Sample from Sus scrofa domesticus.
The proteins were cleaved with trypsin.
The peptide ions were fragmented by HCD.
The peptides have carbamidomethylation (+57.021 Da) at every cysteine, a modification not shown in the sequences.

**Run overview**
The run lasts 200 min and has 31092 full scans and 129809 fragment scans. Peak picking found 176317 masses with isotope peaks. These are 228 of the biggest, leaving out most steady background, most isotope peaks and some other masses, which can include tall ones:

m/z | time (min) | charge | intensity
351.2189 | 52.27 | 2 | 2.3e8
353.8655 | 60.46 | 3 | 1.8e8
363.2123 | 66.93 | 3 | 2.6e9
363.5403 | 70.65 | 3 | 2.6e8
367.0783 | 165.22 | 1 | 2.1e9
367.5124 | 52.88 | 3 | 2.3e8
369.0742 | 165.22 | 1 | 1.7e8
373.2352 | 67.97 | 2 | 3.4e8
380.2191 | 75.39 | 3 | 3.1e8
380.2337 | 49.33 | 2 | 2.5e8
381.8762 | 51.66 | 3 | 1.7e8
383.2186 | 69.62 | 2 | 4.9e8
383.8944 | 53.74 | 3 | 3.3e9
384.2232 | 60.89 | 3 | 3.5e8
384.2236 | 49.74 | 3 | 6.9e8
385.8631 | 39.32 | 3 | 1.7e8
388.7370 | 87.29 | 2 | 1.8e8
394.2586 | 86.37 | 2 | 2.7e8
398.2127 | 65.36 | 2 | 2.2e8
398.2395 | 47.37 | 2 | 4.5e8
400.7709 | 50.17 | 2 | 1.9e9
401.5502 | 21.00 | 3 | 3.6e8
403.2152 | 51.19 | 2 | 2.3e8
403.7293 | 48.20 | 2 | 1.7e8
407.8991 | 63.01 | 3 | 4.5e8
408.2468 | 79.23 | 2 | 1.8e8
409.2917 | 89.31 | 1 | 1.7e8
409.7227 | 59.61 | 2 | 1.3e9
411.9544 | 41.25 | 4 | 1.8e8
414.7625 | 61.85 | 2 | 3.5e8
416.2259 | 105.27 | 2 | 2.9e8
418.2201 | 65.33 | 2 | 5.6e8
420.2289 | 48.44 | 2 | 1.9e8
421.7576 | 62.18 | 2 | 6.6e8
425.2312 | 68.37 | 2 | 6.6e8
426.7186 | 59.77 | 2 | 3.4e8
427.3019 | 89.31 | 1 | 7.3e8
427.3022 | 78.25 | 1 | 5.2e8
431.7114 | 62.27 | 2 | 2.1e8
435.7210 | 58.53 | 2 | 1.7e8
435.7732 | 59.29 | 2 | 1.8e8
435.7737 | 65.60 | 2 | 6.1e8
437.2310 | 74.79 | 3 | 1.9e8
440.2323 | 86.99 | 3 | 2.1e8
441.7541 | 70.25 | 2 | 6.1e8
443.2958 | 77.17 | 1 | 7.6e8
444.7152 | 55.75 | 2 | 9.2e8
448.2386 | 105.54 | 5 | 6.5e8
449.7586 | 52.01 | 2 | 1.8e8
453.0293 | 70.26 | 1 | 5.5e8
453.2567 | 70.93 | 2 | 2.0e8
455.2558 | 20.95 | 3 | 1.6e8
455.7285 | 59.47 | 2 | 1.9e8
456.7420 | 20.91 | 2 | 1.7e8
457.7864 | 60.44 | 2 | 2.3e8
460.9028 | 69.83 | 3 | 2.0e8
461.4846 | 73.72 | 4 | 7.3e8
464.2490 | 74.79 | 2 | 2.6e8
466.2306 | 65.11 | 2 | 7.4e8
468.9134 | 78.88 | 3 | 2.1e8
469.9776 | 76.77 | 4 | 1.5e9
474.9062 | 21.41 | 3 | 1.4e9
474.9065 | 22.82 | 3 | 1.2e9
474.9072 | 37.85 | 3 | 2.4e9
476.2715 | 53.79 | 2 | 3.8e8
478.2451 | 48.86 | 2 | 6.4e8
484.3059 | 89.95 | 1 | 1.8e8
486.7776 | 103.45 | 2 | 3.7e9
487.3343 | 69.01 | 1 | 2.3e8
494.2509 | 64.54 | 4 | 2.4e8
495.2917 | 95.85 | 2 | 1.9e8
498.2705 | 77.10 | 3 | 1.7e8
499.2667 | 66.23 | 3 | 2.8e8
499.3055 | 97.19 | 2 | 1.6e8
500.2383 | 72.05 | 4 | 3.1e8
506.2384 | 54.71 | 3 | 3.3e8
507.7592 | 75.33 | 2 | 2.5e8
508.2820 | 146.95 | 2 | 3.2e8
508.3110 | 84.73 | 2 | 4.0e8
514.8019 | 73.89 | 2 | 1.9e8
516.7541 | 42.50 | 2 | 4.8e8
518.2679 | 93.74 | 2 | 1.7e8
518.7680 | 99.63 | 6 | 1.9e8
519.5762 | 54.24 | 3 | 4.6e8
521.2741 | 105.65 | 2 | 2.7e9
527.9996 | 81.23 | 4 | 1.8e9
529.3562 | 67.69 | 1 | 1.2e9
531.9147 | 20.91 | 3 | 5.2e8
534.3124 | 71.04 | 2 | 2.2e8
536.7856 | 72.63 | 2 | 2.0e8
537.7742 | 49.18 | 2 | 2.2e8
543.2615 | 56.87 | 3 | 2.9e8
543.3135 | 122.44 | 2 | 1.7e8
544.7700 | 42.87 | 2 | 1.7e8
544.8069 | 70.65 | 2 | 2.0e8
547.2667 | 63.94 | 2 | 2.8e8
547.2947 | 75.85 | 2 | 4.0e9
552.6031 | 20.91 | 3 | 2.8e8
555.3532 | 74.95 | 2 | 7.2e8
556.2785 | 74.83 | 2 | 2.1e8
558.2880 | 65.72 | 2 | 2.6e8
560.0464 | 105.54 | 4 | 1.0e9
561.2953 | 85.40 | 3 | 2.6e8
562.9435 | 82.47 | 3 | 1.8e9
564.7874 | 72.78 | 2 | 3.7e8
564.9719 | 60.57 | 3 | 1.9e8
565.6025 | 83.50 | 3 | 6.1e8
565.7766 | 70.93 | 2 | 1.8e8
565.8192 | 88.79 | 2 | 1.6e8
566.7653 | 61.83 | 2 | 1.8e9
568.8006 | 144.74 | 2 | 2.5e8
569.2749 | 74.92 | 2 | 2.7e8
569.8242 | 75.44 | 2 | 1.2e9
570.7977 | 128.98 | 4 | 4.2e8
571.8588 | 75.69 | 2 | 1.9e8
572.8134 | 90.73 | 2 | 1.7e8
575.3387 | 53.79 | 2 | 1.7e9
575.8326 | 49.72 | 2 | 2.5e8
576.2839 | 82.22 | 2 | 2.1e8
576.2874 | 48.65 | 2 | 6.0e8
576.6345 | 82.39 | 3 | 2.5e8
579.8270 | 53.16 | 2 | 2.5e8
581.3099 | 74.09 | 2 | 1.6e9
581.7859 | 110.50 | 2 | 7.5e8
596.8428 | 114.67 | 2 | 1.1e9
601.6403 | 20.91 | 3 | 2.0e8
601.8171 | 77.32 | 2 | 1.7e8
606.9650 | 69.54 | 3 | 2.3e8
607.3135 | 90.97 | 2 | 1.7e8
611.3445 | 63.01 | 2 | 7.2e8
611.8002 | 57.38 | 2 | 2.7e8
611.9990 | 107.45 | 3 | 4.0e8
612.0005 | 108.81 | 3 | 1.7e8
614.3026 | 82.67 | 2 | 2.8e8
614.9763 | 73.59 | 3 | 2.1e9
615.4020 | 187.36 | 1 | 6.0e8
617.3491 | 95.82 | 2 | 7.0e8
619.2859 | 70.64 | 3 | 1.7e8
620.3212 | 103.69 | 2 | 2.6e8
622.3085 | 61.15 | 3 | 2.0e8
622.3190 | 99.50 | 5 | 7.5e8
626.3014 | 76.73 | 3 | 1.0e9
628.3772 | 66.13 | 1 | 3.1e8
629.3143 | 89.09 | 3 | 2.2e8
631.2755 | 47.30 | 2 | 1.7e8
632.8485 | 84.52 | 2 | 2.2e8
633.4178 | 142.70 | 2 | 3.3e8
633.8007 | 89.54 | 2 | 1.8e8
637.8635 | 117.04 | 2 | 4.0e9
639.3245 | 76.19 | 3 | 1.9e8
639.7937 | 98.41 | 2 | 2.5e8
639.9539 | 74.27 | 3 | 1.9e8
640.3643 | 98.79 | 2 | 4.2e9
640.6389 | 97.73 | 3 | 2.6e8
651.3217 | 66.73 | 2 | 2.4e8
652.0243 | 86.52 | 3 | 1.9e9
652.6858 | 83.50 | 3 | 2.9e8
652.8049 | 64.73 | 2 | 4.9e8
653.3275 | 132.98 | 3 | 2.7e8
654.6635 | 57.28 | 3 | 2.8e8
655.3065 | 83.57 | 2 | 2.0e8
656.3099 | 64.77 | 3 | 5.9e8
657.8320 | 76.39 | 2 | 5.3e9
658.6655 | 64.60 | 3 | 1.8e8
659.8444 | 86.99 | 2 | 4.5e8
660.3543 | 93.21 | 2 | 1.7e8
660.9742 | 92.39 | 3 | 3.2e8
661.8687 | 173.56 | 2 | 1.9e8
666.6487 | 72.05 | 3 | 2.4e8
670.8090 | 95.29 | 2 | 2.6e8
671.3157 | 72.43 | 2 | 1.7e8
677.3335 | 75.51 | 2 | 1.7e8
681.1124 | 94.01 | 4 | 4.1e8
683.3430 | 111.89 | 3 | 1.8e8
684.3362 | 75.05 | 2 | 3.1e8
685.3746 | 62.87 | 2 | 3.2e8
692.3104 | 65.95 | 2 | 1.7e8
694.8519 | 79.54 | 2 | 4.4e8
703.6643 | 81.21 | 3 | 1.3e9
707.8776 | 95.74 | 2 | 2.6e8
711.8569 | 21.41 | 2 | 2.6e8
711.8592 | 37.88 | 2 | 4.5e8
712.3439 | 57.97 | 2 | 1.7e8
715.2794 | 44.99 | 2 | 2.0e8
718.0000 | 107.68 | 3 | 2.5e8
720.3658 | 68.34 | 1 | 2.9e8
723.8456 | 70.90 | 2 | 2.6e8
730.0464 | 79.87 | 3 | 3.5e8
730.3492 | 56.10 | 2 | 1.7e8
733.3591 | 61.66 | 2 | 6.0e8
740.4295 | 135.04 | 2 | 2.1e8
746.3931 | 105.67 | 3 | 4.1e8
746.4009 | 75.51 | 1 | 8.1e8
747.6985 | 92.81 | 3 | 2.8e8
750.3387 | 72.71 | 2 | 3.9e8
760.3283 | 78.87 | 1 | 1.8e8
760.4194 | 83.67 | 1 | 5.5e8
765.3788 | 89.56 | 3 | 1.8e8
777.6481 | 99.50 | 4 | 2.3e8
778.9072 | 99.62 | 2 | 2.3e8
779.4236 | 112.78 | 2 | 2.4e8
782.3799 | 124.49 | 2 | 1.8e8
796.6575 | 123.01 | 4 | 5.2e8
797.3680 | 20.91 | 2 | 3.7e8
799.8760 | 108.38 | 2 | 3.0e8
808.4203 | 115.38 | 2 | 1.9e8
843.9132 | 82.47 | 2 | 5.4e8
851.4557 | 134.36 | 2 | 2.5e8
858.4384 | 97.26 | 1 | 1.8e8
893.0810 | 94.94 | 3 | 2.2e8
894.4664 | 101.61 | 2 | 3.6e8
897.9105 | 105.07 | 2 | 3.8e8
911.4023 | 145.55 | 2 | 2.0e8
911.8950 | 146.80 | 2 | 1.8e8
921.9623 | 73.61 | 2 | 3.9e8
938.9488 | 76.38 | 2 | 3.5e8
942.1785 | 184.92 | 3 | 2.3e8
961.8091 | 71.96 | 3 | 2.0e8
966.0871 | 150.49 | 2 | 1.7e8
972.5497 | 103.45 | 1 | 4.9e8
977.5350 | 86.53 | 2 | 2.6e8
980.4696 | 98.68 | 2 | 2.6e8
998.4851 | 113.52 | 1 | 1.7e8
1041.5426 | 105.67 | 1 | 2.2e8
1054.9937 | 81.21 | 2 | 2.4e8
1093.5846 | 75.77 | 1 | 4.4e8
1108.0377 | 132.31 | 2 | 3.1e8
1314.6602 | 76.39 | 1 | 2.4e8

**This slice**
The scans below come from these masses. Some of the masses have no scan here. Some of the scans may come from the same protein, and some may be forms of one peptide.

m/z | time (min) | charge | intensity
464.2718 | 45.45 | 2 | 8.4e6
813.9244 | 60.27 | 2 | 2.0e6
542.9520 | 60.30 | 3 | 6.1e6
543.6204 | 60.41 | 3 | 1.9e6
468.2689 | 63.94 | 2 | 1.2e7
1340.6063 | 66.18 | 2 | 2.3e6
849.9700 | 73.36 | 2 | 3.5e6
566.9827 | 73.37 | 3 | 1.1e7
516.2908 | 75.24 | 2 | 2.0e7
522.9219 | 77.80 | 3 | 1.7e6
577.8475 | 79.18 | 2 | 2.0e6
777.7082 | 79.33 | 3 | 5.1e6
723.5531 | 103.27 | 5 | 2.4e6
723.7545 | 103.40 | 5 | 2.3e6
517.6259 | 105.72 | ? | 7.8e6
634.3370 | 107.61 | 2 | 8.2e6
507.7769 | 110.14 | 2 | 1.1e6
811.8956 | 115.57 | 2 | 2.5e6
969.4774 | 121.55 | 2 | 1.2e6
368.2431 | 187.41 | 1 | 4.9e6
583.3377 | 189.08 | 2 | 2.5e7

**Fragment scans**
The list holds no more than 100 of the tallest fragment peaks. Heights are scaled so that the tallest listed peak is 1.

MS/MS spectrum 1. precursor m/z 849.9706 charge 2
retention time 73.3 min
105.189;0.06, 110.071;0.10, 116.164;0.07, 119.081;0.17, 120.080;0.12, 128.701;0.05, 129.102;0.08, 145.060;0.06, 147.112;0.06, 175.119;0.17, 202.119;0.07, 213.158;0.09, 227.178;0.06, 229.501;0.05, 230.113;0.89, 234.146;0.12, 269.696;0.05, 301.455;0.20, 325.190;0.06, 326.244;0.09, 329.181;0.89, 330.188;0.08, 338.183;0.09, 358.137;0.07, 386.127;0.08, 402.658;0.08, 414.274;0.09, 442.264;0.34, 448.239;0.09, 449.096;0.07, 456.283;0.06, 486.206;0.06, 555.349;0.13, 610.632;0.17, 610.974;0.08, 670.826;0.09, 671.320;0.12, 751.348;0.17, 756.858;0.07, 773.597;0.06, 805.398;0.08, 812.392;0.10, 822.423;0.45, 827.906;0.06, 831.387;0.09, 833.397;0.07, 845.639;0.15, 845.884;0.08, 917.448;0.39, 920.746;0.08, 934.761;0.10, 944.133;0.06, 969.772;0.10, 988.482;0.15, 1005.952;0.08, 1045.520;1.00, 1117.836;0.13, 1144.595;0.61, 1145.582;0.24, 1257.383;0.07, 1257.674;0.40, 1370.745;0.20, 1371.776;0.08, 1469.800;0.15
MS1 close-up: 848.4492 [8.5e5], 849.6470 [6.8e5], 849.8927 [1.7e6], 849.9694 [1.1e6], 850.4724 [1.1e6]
Matched peaks: y1 +K at 147.11, y2 +S at 234.15, y4 +DV at 448.24, y10 at 1045.52, y11 +V at 1144.60, y12 +L at 1257.67, b2 +TQ at 230.11, b3 +V at 329.18, b4 +L at 442.26, b5 +L at 555.35, y1-18 at 129.10, a2 at 202.12, internal VL at 213.16, internal VLL at 326.24
Rank 1: TQVLLVGAPTRDDVSK [99%]
From: Phosphatidylinositol-glycan-specific phospholipase D (GPLD1, A0A8D0PKC0)

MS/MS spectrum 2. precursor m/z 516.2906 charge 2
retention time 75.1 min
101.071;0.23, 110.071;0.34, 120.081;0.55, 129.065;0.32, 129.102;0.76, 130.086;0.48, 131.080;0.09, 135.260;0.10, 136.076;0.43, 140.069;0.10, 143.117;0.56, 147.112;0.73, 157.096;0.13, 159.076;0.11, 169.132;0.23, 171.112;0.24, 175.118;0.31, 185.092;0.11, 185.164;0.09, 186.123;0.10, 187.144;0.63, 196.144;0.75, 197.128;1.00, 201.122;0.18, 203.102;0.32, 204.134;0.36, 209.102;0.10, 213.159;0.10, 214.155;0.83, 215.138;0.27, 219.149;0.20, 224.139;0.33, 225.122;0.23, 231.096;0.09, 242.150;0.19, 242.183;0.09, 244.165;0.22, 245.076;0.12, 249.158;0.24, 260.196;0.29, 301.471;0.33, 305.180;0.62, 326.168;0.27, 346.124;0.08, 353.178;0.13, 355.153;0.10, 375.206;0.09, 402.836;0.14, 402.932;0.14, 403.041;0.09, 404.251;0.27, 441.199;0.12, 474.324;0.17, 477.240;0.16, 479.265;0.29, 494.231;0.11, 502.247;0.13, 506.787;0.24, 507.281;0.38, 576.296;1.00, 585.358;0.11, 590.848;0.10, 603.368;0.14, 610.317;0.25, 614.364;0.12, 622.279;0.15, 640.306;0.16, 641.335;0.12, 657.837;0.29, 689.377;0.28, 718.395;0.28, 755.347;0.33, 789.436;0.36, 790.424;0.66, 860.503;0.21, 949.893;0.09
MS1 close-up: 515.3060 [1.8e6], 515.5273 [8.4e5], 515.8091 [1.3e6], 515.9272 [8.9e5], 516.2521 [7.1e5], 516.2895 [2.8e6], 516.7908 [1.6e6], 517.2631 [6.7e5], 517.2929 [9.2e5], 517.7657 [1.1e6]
Matched peaks: y1 +K at 147.11, y2 +G at 204.13, y3 +T at 305.18, y4 +V at 404.25, y6 +GD at 576.30, y7 +L at 689.38, y8 +T at 790.42, b2 +QI at 242.15, y1-18 at 129.10, y1-17 at 130.09, y2-18 at 186.12, y5-17 at 502.25, b2-18 at 224.14, b2-17 at 225.12, b3-17 at 326.17, b6-18 at 610.32, a1 at 101.07, a2 at 214.16, precursor-18^2 at 507.28
Rank 1: QITLGDVTGK [99%]
From: Phosphatidylinositol-glycan-specific phospholipase D (GPLD1, A0A8D0PKC0)

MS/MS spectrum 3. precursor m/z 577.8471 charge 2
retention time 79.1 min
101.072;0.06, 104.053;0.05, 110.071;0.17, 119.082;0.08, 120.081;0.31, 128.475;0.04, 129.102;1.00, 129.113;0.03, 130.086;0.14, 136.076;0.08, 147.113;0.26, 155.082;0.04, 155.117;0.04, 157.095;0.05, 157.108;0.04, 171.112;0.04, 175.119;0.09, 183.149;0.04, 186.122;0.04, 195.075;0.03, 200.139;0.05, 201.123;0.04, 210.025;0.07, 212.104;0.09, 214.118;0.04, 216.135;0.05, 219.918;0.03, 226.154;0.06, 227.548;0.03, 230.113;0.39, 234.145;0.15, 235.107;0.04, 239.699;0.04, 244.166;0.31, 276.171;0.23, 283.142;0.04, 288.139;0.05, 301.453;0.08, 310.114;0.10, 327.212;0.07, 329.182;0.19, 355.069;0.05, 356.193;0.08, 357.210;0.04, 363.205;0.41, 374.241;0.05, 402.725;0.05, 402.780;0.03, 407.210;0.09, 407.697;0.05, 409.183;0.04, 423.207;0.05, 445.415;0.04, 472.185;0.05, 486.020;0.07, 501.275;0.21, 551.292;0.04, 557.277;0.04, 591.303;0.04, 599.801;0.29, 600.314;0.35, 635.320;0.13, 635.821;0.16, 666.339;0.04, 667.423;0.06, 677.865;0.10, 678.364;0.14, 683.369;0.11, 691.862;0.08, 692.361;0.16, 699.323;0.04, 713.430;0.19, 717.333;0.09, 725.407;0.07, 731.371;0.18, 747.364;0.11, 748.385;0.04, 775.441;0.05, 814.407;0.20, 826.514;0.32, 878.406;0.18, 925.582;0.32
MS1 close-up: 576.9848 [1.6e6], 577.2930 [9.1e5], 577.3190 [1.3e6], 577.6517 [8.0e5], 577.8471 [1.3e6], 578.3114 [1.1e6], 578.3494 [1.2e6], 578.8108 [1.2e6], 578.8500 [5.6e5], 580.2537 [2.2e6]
Compared with scan 1, this peptide measures about 544.25 Da lighter. Shared peaks include that scan's b2 and b3. Moved by the same mass: scan 1's y10 to 501.28 (y5 here), y12 to 713.43 (y7 here).
Matched peaks: y1 +R at 175.12, y5 at 501.28, y7 +LV at 713.43, y8 +L at 826.51, y9 +V at 925.58, b2 +TQ at 230.11, b3 +V at 329.18, y1-18 at 157.11, y3-17 at 356.19, b2-18 at 212.10, imm Q at 101.07, imm R at 129.11
Rank 1: TQVLLVGAPTR [99%]
From: Phosphatidylinositol-glycan-specific phospholipase D (GPLD1, A0A8D0PKC0)

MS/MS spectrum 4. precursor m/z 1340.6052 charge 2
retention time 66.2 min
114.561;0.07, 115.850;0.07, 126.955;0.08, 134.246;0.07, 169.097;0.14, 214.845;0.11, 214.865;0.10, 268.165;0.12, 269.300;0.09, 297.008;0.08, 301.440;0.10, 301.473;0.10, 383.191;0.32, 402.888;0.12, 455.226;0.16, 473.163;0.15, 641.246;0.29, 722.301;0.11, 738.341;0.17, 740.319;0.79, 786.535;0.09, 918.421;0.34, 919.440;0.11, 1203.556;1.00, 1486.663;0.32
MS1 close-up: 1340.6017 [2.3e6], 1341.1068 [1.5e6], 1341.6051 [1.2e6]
Matched peaks: y8 at 918.42, y11 +PST at 1203.56, y14 +PAD at 1486.66, b5 at 473.16, b7 +PA at 641.25, b8 +V at 740.32, b8-18 at 722.30, internal PA at 169.10, internal PAV at 268.17, internal DPAV at 383.19, internal PTQQ at 455.23
Rank 1: DGQGDPAVPTQQPADPSTPEQQSSSR [60%] or none of these [40%]
From: LIM zinc-binding domain-containing protein (A0A4X1TGH1), if the peptide is right

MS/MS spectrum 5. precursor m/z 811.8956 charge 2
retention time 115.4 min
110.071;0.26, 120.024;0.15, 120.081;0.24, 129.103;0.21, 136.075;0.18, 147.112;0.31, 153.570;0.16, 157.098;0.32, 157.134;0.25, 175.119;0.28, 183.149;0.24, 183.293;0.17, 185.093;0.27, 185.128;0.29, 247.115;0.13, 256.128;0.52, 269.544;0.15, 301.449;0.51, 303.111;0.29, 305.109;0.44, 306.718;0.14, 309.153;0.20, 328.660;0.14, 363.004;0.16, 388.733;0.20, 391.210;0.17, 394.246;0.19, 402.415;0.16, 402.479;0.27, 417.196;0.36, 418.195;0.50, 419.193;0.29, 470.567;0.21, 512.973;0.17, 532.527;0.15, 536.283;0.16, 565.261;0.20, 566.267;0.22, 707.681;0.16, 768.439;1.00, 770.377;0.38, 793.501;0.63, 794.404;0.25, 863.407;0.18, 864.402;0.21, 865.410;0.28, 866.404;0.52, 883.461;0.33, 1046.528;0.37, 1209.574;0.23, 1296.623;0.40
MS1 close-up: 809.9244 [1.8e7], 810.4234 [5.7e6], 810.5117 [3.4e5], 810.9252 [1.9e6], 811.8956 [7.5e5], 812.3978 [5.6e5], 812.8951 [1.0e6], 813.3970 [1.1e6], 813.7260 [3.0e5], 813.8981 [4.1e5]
Matched peaks: y1 +R at 175.12, y4 +PYT at 536.28, y6 +SF at 770.38, y7 +L at 883.46, y8 +Y at 1046.53, y9 +Y at 1209.57, y10 +S at 1296.62, b2 +SP at 185.09, b3 +A at 256.13, b4-18 at 309.15, a2 at 157.10, imm F at 120.08, imm Y at 136.08
Rank 1: SPAASYYLSFPYTR [99%]
From: Phosphatidylinositol-glycan-specific phospholipase D (GPLD1, A0A8D0PKC0)

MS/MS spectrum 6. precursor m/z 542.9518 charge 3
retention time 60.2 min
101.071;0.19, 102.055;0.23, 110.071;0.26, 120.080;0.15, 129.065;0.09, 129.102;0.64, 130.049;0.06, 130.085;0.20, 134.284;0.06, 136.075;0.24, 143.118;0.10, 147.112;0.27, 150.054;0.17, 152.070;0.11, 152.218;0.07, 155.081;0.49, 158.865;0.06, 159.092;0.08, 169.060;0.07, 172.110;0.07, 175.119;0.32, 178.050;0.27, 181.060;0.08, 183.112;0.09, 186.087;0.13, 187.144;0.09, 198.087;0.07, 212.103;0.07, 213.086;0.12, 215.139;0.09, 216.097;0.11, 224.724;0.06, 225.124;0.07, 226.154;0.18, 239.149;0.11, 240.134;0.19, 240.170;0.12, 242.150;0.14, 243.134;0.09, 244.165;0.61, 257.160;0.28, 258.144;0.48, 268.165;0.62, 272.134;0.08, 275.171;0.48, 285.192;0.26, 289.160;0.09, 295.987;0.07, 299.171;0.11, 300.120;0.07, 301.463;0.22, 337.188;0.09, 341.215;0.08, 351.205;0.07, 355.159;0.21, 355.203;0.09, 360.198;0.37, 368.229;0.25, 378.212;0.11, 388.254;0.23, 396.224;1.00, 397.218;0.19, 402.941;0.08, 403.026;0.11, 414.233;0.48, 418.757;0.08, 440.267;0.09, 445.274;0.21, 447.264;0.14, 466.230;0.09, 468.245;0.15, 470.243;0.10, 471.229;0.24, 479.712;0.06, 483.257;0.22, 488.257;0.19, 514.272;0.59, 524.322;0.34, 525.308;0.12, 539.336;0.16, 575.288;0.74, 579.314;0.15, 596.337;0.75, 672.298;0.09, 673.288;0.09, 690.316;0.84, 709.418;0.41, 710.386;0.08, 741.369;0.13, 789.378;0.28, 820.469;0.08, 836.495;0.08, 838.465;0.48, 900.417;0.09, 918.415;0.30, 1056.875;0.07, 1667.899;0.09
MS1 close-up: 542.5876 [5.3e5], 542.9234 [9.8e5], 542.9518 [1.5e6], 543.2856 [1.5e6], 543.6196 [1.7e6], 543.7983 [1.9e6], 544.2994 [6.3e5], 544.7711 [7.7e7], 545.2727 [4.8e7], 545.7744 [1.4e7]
Matched peaks: y1 +R at 175.12, y2 +N at 289.16, y3 +A at 360.20, y4 +Q at 488.26, y5 +S at 575.29, y6 +D at 690.32, y7 +V at 789.38, y8 +E at 918.42, b2 +KP at 226.15, b4 +EQ at 483.26, b5 +L at 596.34, b6 +L at 709.42, b7 +E at 838.47, y2-17 at 272.13, y4-18 at 470.24, y4-17 at 471.23, y6-18 at 672.30, y6-17 at 673.29, y8-18 at 900.42, y13-17^2 at 741.37, b3-18 at 337.19, b4-17 at 466.23, b5-17 at 579.31, internal PEQ at 355.16, internal PEQL at 468.25, imm Q at 101.07, imm E at 102.06
Rank 1: KPEQLLEVDSQANR [99%]
From: LIM zinc-binding domain-containing protein (A0A4X1TGH1)

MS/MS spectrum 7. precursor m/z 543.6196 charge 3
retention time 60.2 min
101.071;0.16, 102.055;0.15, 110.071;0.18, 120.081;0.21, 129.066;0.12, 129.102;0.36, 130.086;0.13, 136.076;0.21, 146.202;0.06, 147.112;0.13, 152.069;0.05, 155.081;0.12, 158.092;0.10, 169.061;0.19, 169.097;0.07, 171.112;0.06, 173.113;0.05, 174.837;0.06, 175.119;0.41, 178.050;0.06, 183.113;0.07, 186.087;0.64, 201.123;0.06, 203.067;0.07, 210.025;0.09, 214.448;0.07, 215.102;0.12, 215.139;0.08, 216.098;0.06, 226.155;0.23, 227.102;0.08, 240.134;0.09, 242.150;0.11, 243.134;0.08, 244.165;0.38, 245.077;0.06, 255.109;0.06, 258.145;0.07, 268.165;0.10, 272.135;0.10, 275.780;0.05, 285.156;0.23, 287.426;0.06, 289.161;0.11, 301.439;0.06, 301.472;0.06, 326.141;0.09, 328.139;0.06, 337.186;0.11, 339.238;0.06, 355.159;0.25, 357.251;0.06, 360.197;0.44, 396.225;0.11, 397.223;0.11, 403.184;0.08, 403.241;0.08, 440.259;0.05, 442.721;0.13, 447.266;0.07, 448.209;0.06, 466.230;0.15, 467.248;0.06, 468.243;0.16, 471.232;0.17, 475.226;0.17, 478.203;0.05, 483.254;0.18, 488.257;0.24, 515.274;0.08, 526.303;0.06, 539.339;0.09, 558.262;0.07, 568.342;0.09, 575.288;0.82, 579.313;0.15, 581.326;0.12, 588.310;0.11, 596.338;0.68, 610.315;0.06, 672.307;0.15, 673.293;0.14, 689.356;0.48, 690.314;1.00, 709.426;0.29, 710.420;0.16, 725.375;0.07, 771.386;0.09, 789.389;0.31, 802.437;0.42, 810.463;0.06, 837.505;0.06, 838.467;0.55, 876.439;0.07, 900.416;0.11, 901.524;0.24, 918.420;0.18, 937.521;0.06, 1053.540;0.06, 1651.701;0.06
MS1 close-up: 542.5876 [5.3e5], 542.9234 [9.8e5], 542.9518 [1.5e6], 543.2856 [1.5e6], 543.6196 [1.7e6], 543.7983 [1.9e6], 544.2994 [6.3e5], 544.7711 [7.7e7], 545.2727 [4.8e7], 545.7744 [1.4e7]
Matched peaks: y1 +R at 175.12, y2 +N at 289.16, y3 +A at 360.20, y4 +Q at 488.26, y5 +S at 575.29, y6 +D at 690.31, y7 +V at 789.39, y8 +E at 918.42, b2 +KP at 226.16, b4 +EQ at 483.25, b5 +L at 596.34, b6 +L at 709.43, b7 +E at 838.47, b8 +V at 937.52, y1-17 at 158.09, y2-17 at 272.14, y4-17 at 471.23, y5-17 at 558.26, y6-18 at 672.31, y6-17 at 673.29, y8-18 at 900.42, b3-18 at 337.19, b3-18^2 at 169.10, b4-17 at 466.23, b5-17 at 579.31, a5 at 568.34, internal AN at 186.09, internal DS at 203.07, internal VD at 215.10, internal LE-28 at 215.14, internal SQ at 216.10, internal PE at 227.10, internal QL at 242.15, internal LE at 243.13, internal PEQ at 355.16, internal PEQL at 468.24, internal PEQLL at 581.33, imm Q at 101.07, imm E at 102.06
Rank 1: KPEQLLEVDSQANR with an M+2 precursor [99%]
From: LIM zinc-binding domain-containing protein (A0A4X1TGH1)

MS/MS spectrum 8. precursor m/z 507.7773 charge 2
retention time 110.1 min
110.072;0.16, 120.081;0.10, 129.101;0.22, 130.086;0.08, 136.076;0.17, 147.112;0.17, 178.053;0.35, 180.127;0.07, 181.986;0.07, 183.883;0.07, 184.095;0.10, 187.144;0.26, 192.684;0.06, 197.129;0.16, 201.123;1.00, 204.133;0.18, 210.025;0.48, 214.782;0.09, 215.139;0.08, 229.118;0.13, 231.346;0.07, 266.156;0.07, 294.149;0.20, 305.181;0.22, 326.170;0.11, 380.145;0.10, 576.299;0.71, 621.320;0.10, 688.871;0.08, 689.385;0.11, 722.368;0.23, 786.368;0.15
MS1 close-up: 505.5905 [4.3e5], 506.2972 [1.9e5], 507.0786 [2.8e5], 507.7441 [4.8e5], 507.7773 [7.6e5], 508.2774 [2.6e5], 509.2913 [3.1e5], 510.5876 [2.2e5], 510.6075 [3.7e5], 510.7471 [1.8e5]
Against scan 2, this peptide measures about 17.03 Da lighter. Shared peaks include scan 2's y1, y2, y3, y6 and y7.
Matched peaks: y1 +K at 147.11, y2 +G at 204.13, y3 +T at 305.18, y6 +GDV at 576.30, y7 +L at 689.39, b3 +(-17.03)-QIT at 326.17, y1-18 at 129.10, y1-17 at 130.09, a2 at 197.13
Rank 1: (-17.03)-QITLGDVTGK [99%]
From: Phosphatidylinositol-glycan-specific phospholipase D (GPLD1, A0A8D0PKC0)

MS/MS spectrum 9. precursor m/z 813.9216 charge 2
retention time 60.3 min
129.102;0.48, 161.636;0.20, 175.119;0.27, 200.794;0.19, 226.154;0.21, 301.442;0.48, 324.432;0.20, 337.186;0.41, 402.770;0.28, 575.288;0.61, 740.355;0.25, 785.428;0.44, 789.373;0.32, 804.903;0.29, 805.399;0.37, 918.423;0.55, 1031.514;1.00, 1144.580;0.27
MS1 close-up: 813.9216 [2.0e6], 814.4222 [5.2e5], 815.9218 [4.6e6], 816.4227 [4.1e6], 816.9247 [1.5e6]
The same neutral mass as scan 6, at another charge and at about the same time. Shared peaks include scan 6's b2, y1, y5, y7 and y8.
Matched peaks: y1 +R at 175.12, y5 at 575.29, y7 +VD at 789.37, y8 +E at 918.42, y9 +L at 1031.51, y10 +L at 1144.58, b2 +KP at 226.15, b3-18 at 337.19, precursor-17^2 at 805.40
Rank 1: KPEQLLEVDSQANR [99%]
From: LIM zinc-binding domain-containing protein (A0A4X1TGH1)

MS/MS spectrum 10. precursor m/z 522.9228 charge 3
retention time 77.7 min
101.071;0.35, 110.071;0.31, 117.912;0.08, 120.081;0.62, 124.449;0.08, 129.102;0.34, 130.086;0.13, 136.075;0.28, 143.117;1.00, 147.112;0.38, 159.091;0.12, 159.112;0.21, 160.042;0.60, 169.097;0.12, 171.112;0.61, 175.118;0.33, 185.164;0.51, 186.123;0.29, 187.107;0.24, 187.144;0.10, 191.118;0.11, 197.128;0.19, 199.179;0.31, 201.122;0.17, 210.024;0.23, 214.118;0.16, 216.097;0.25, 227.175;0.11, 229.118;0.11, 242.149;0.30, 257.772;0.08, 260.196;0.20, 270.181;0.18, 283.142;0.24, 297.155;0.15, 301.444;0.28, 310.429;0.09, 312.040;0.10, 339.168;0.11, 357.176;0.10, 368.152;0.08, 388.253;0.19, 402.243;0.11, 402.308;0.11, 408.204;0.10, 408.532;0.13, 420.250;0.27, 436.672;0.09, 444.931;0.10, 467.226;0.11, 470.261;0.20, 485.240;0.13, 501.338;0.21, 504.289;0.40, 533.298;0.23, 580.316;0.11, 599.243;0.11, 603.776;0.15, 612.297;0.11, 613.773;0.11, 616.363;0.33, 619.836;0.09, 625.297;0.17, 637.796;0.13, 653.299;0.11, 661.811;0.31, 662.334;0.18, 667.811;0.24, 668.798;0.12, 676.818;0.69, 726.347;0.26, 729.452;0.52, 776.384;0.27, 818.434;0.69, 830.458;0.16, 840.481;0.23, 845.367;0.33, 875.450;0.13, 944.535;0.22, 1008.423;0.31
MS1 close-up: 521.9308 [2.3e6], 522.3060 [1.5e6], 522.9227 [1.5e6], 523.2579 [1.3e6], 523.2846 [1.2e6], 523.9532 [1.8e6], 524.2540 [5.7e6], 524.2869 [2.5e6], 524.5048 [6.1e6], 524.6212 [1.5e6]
Matched peaks: y1 +K at 147.11, y4 +HSN at 485.24, y8 at 845.37, y9 +Y at 1008.42, y11^2 +AF at 613.77, b2 +GI at 171.11, b3 +V at 270.18, y1-18 at 129.10, y1-17 at 130.09, y6-18 at 625.30, a2 at 143.12, internal VAA at 242.15, imm H at 110.07, imm F at 120.08, imm Y at 136.08
Rank 1: GIVAAFYSDASHSNK [99%]
From: Phosphatidylinositol-glycan-specific phospholipase D (GPLD1, A0A8D0PKC0)
Probably mixed in: VSQLDIQIK, charge 2, m/z 522.31; its peaks: b2 at 187.11, y2 at 260.20, y3 at 388.25, y4 at 501.34, y5 at 616.36, y6 at 729.45, y8 at 944.54

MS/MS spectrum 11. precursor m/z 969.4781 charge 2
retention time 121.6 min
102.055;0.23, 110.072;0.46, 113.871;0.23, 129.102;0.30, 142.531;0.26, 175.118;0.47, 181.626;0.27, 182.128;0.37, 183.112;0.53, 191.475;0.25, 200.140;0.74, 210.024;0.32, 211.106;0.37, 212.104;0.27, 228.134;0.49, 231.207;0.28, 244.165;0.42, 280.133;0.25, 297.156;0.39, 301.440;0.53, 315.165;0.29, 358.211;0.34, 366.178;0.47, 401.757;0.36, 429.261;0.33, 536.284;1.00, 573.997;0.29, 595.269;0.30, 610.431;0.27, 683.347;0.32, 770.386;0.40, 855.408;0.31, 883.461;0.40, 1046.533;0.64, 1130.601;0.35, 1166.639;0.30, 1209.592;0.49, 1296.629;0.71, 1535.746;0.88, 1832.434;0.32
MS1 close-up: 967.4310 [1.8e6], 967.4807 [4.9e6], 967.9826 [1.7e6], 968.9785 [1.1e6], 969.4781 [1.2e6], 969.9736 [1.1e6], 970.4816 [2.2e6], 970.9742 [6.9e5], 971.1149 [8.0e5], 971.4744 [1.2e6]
Matched peaks: y1 +R at 175.12, y4 +PYT at 536.28, y5 +F at 683.35, y6 +S at 770.39, y7 +L at 883.46, y8 +Y at 1046.53, y9 +Y at 1209.59, y10 +S at 1296.63, y13 +PAA at 1535.75, y15^2 +SS at 855.41, b2 +QV at 228.13, b3 +S at 315.17, b2-17 at 211.11, b3-18 at 297.16, a2 at 200.14
Rank 1: QVSSPAASYYLSFPYTR with an M+1 precursor [98%]
From: Phosphatidylinositol-glycan-specific phospholipase D (GPLD1, A0A8D0PKC0)

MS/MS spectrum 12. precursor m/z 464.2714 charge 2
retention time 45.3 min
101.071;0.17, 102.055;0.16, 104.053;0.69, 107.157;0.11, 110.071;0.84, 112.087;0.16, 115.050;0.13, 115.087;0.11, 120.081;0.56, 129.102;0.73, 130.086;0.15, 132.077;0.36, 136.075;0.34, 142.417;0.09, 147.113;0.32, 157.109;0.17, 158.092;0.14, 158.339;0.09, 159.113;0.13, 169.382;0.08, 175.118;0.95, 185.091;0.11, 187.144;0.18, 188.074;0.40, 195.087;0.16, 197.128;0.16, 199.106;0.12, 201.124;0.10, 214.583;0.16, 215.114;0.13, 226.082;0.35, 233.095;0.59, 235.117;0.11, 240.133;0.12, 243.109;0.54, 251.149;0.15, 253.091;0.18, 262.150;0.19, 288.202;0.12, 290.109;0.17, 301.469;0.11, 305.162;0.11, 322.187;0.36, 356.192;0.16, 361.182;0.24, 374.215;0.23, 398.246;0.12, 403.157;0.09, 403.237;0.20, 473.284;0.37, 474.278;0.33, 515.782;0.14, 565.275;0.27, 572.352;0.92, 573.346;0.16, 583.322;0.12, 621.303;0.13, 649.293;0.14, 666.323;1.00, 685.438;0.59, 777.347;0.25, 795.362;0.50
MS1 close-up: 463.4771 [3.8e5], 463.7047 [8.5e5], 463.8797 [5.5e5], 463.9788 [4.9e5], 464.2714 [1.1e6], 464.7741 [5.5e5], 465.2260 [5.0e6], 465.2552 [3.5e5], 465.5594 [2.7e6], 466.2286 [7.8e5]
Matched peaks: y1 +R at 175.12, y4 +AAG at 374.22, y5 +V at 473.28, y6 +V at 572.35, y7 +I at 685.44, b2 +NQ at 243.11, b3 +I at 356.19, y1-18 at 157.11, y1-17 at 158.09, b2-17 at 226.08, a2 at 215.11, imm Q at 101.07, imm R-17 at 112.09
Rank 1: NQIVVAAGR [99%]
From: Phosphatidylinositol-glycan-specific phospholipase D (GPLD1, A0A8D0PKC0)

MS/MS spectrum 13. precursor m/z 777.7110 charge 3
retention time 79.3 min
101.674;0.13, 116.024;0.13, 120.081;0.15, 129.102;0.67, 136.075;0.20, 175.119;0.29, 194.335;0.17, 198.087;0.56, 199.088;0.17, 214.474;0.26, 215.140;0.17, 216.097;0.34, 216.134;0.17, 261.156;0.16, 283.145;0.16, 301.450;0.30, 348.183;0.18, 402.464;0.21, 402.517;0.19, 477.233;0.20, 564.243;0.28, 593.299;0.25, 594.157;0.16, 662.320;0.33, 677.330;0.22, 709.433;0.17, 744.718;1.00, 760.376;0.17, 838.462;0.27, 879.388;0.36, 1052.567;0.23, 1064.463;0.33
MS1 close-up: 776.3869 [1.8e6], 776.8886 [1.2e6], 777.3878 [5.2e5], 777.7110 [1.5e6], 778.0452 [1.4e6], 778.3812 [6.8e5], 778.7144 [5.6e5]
Matched peaks: y5 at 564.24, y6 +L at 677.33, y8 +SD at 879.39, y10 +AN at 1064.46, b6 at 709.43, b7 +E at 838.46, b9 +VD at 1052.57, y1-18 at 129.10
Rank 1: KPEQLLEVDSQANSDLAGCEK [90%]
From: LIM zinc-binding domain-containing protein (A0A4X1TGH1)

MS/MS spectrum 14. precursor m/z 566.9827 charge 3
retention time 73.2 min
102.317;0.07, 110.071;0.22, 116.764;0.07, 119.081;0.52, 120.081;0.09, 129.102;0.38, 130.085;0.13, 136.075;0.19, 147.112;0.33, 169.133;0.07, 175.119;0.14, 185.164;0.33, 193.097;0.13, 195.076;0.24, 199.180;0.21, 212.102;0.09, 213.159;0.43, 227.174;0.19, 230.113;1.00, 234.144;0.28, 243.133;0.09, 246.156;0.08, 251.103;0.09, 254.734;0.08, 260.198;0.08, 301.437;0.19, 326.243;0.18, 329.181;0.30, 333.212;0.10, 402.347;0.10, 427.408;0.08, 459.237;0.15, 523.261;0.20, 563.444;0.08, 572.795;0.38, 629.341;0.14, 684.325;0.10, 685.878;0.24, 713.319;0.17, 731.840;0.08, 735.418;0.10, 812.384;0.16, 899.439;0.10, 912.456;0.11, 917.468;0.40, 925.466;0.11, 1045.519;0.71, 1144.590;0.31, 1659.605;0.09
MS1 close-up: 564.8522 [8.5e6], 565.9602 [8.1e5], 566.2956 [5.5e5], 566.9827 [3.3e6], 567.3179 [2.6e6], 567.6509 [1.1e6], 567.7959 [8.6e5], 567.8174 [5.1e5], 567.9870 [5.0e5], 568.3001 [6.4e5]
The same neutral mass as scan 1, at another charge and at about the same time. Recurring here: that scan's b2, b3, y1, y2, y10 and y11.
Matched peaks: y1 +K at 147.11, y2 +S at 234.14, y3 +V at 333.21, y8 at 917.47, y8^2 at 459.24, y10 +GA at 1045.52, y10^2 at 523.26, y11 +V at 1144.59, y11^2 at 572.80, y12^2 +L at 629.34, y13^2 +L at 685.88, y14^2 +V at 735.42, b2 +TQ at 230.11, b3 +V at 329.18, y1-18 at 129.10, y1-17 at 130.09, b2-18 at 212.10, internal VL-28 at 185.16, internal LL-28 at 199.18, internal VL at 213.16, internal LL at 227.17, internal VLL at 326.24, internal PTRDDV at 684.33
Rank 1: TQVLLVGAPTRDDVSK [99%]
From: Phosphatidylinositol-glycan-specific phospholipase D (GPLD1, A0A8D0PKC0)

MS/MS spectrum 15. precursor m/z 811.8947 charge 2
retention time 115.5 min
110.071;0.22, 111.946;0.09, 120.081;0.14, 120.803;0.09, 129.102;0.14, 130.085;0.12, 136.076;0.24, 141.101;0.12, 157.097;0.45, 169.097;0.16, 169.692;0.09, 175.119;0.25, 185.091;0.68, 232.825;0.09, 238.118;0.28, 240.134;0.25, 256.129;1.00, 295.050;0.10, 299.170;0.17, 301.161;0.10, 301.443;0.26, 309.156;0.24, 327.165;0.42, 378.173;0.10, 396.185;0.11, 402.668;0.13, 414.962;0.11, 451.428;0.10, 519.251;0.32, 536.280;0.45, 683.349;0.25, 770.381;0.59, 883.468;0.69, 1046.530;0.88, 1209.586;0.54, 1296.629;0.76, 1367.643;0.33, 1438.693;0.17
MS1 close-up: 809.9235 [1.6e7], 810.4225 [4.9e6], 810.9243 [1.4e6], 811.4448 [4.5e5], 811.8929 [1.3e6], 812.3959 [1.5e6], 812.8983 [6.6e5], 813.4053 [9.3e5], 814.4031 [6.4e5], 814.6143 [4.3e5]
Same precursor as scan 5 and at about the same time. Shared peaks include scan 5's b3, y1, y4, y6, y7, y8, y9 and y10.
Matched peaks: y1 +R at 175.12, y4 +PYT at 536.28, y5 +F at 683.35, y6 +S at 770.38, y7 +L at 883.47, y8 +Y at 1046.53, y9 +Y at 1209.59, y10 +S at 1296.63, y11 +A at 1367.64, y12 +A at 1438.69, b2 +SP at 185.09, b3 +A at 256.13, b4 +A at 327.17, y4-17 at 519.25, b3-18 at 238.12, b4-18 at 309.16, b5-18 at 396.19, a2 at 157.10, a4 at 299.17, internal PA-28 at 141.10, internal PA at 169.10, internal PAA at 240.13, imm F at 120.08, imm Y at 136.08
Rank 1: SPAASYYLSFPYTR [99%]
From: Phosphatidylinositol-glycan-specific phospholipase D (GPLD1, A0A8D0PKC0)

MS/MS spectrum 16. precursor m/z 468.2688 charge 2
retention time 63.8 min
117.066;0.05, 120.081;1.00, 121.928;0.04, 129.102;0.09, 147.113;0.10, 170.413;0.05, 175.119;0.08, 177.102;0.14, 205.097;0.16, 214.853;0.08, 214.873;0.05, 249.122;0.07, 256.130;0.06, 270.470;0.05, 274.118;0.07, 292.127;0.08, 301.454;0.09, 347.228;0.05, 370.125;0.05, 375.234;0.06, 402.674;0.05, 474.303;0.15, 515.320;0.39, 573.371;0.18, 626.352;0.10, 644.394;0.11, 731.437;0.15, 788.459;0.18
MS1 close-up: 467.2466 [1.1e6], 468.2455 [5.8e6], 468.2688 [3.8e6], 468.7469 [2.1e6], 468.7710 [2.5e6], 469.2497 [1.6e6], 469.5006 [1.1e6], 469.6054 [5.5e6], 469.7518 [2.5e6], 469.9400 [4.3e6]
Matched peaks: y1 +R at 175.12, y3 +TV at 375.23, y4 +V at 474.30, y5 +V at 573.37, y7 +SA at 731.44, y8 +G at 788.46, b2 +FG at 205.10, b3 +S at 292.13, b3-18 at 274.12, a2 at 177.10, imm F at 120.08
Rank 1: FGSAVVTVR [99%]
From: Phosphatidylinositol-glycan-specific phospholipase D (GPLD1, A0A8D0PKC0)

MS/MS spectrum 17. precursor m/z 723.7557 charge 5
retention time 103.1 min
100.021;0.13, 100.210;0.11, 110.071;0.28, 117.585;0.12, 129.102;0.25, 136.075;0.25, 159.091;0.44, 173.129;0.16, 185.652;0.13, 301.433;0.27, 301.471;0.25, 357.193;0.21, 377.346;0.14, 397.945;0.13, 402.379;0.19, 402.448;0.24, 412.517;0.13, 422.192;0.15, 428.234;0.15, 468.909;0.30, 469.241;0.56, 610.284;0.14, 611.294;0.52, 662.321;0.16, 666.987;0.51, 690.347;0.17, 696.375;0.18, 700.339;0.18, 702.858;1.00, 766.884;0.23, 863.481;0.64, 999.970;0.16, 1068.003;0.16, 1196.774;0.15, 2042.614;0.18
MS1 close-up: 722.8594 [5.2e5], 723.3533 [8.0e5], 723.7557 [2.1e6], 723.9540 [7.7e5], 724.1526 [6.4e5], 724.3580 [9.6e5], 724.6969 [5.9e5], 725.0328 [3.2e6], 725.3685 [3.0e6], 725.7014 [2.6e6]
Matched peaks: y8 at 863.48, y13^2 at 702.86, y13^3 at 468.91, y15^2 +GA at 766.88, b3 +LGW at 357.19, b4 +A at 428.23, imm H at 110.07, imm Y at 136.08, imm W at 159.09, y13^3 iso1 at 469.24
Rank 1: LGWAMTSADLNQDGHGDLVVGAPGYSHPGHIQVGR with an M+2 precursor [55%] or none of these [45%]
From: Phosphatidylinositol-glycan-specific phospholipase D (GPLD1, A0A8D0PKC0), if the peptide is right

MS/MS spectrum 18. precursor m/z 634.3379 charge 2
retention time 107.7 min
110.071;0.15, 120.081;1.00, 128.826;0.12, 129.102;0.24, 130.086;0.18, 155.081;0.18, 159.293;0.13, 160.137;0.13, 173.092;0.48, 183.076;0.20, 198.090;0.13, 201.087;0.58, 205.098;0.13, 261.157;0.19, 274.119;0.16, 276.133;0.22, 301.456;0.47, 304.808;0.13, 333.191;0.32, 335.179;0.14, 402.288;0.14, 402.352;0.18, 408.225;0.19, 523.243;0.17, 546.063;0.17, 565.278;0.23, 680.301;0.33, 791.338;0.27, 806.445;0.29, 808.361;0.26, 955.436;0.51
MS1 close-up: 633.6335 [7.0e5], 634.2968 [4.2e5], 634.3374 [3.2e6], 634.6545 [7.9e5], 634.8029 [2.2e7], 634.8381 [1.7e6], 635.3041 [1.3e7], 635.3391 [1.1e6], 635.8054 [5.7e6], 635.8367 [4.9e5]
Matched peaks: y2 +NK at 261.16, y3 +F at 408.23, y7 at 806.45, b2 +FG at 205.10, y1-18 at 129.10, y1-17 at 130.09, b3-18 at 274.12, imm F at 120.08
Rank 1: FGSAVAVLDFNK [90%]
From: Phosphatidylinositol-glycan-specific phospholipase D (GPLD1, A0A8D0PKC0)

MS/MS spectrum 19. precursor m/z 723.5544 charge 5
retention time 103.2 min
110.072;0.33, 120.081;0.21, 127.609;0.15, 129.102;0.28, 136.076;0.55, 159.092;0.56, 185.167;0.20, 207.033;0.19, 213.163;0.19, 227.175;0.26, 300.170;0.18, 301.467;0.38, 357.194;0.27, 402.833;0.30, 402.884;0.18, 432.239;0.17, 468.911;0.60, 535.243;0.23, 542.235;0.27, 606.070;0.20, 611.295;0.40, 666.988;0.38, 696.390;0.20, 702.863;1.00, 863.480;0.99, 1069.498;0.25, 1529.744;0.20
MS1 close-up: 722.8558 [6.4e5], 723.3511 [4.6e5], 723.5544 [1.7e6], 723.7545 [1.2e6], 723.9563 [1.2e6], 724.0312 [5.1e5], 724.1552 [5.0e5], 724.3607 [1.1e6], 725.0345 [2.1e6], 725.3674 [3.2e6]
Matched peaks: y8 at 863.48, y8^2 at 432.24, y13^2 at 702.86, y13^3 at 468.91, b3 +LGW at 357.19, b21^2 at 1069.50, internal PGYSH at 542.24, imm H at 110.07, imm Y at 136.08, imm W at 159.09
Rank 1: LGWAMTSADLNQDGHGDLVVGAPGYSHPGHIQVGR with an M+1 precursor [60%] or none of these [40%]
From: Phosphatidylinositol-glycan-specific phospholipase D (GPLD1, A0A8D0PKC0), if the peptide is right

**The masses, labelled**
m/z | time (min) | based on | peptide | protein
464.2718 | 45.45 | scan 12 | NQIVVAAGR | GPLD1
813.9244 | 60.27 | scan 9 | KPEQLLEVDSQANR | LIM zinc-binding domain-containing protein (A0A4X1TGH1)
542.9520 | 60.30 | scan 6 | KPEQLLEVDSQANR | LIM zinc-binding domain-containing protein (A0A4X1TGH1)
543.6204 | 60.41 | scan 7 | KPEQLLEVDSQANR with an M+2 precursor | LIM zinc-binding domain-containing protein (A0A4X1TGH1)
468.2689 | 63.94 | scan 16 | FGSAVVTVR | GPLD1
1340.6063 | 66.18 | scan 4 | DGQGDPAVPTQQPADPSTPEQQSSSR (uncertain) | LIM zinc-binding domain-containing protein (A0A4X1TGH1), if the peptide is right
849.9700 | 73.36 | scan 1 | TQVLLVGAPTRDDVSK | GPLD1
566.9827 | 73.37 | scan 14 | TQVLLVGAPTRDDVSK | GPLD1
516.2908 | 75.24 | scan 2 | QITLGDVTGK | GPLD1
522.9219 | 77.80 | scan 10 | GIVAAFYSDASHSNK | GPLD1
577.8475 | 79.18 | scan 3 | TQVLLVGAPTR | GPLD1
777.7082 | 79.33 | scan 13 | KPEQLLEVDSQANSDLAGCEK | LIM zinc-binding domain-containing protein (A0A4X1TGH1)
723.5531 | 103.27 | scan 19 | LGWAMTSADLNQDGHGDLVVGAPGYSHPGHIQVGR with an M+1 precursor (uncertain) | GPLD1, if the peptide is right
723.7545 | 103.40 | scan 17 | LGWAMTSADLNQDGHGDLVVGAPGYSHPGHIQVGR with an M+2 precursor (uncertain) | GPLD1, if the peptide is right
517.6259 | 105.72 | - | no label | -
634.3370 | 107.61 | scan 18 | FGSAVAVLDFNK | GPLD1
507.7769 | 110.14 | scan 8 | (-17.03)-QITLGDVTGK | GPLD1
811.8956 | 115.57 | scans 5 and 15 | SPAASYYLSFPYTR | GPLD1
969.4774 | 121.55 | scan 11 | QVSSPAASYYLSFPYTR with an M+1 precursor | GPLD1
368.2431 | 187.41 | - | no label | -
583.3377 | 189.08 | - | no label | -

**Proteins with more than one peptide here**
- Scans 1, 2, 3, 5, 8, 10, 11, 12, 14, 15, 16 and 18: 9 peptides of Phosphatidylinositol-glycan-specific phospholipase D (GPLD1, A0A8D0PKC0). These scans cover residues 430-446, 516-527, 611-625, 729-744, 831-840, 866-874 and 879-887 of its 906 residues. Scans 17 and 19 may belong here too.
- Scans 6, 7, 9 and 13: 2 peptides of LIM zinc-binding domain-containing protein (A0A4X1TGH1). These scans cover residues 507-527 and 573-586 of its 738 residues. Scan 4 may belong here too.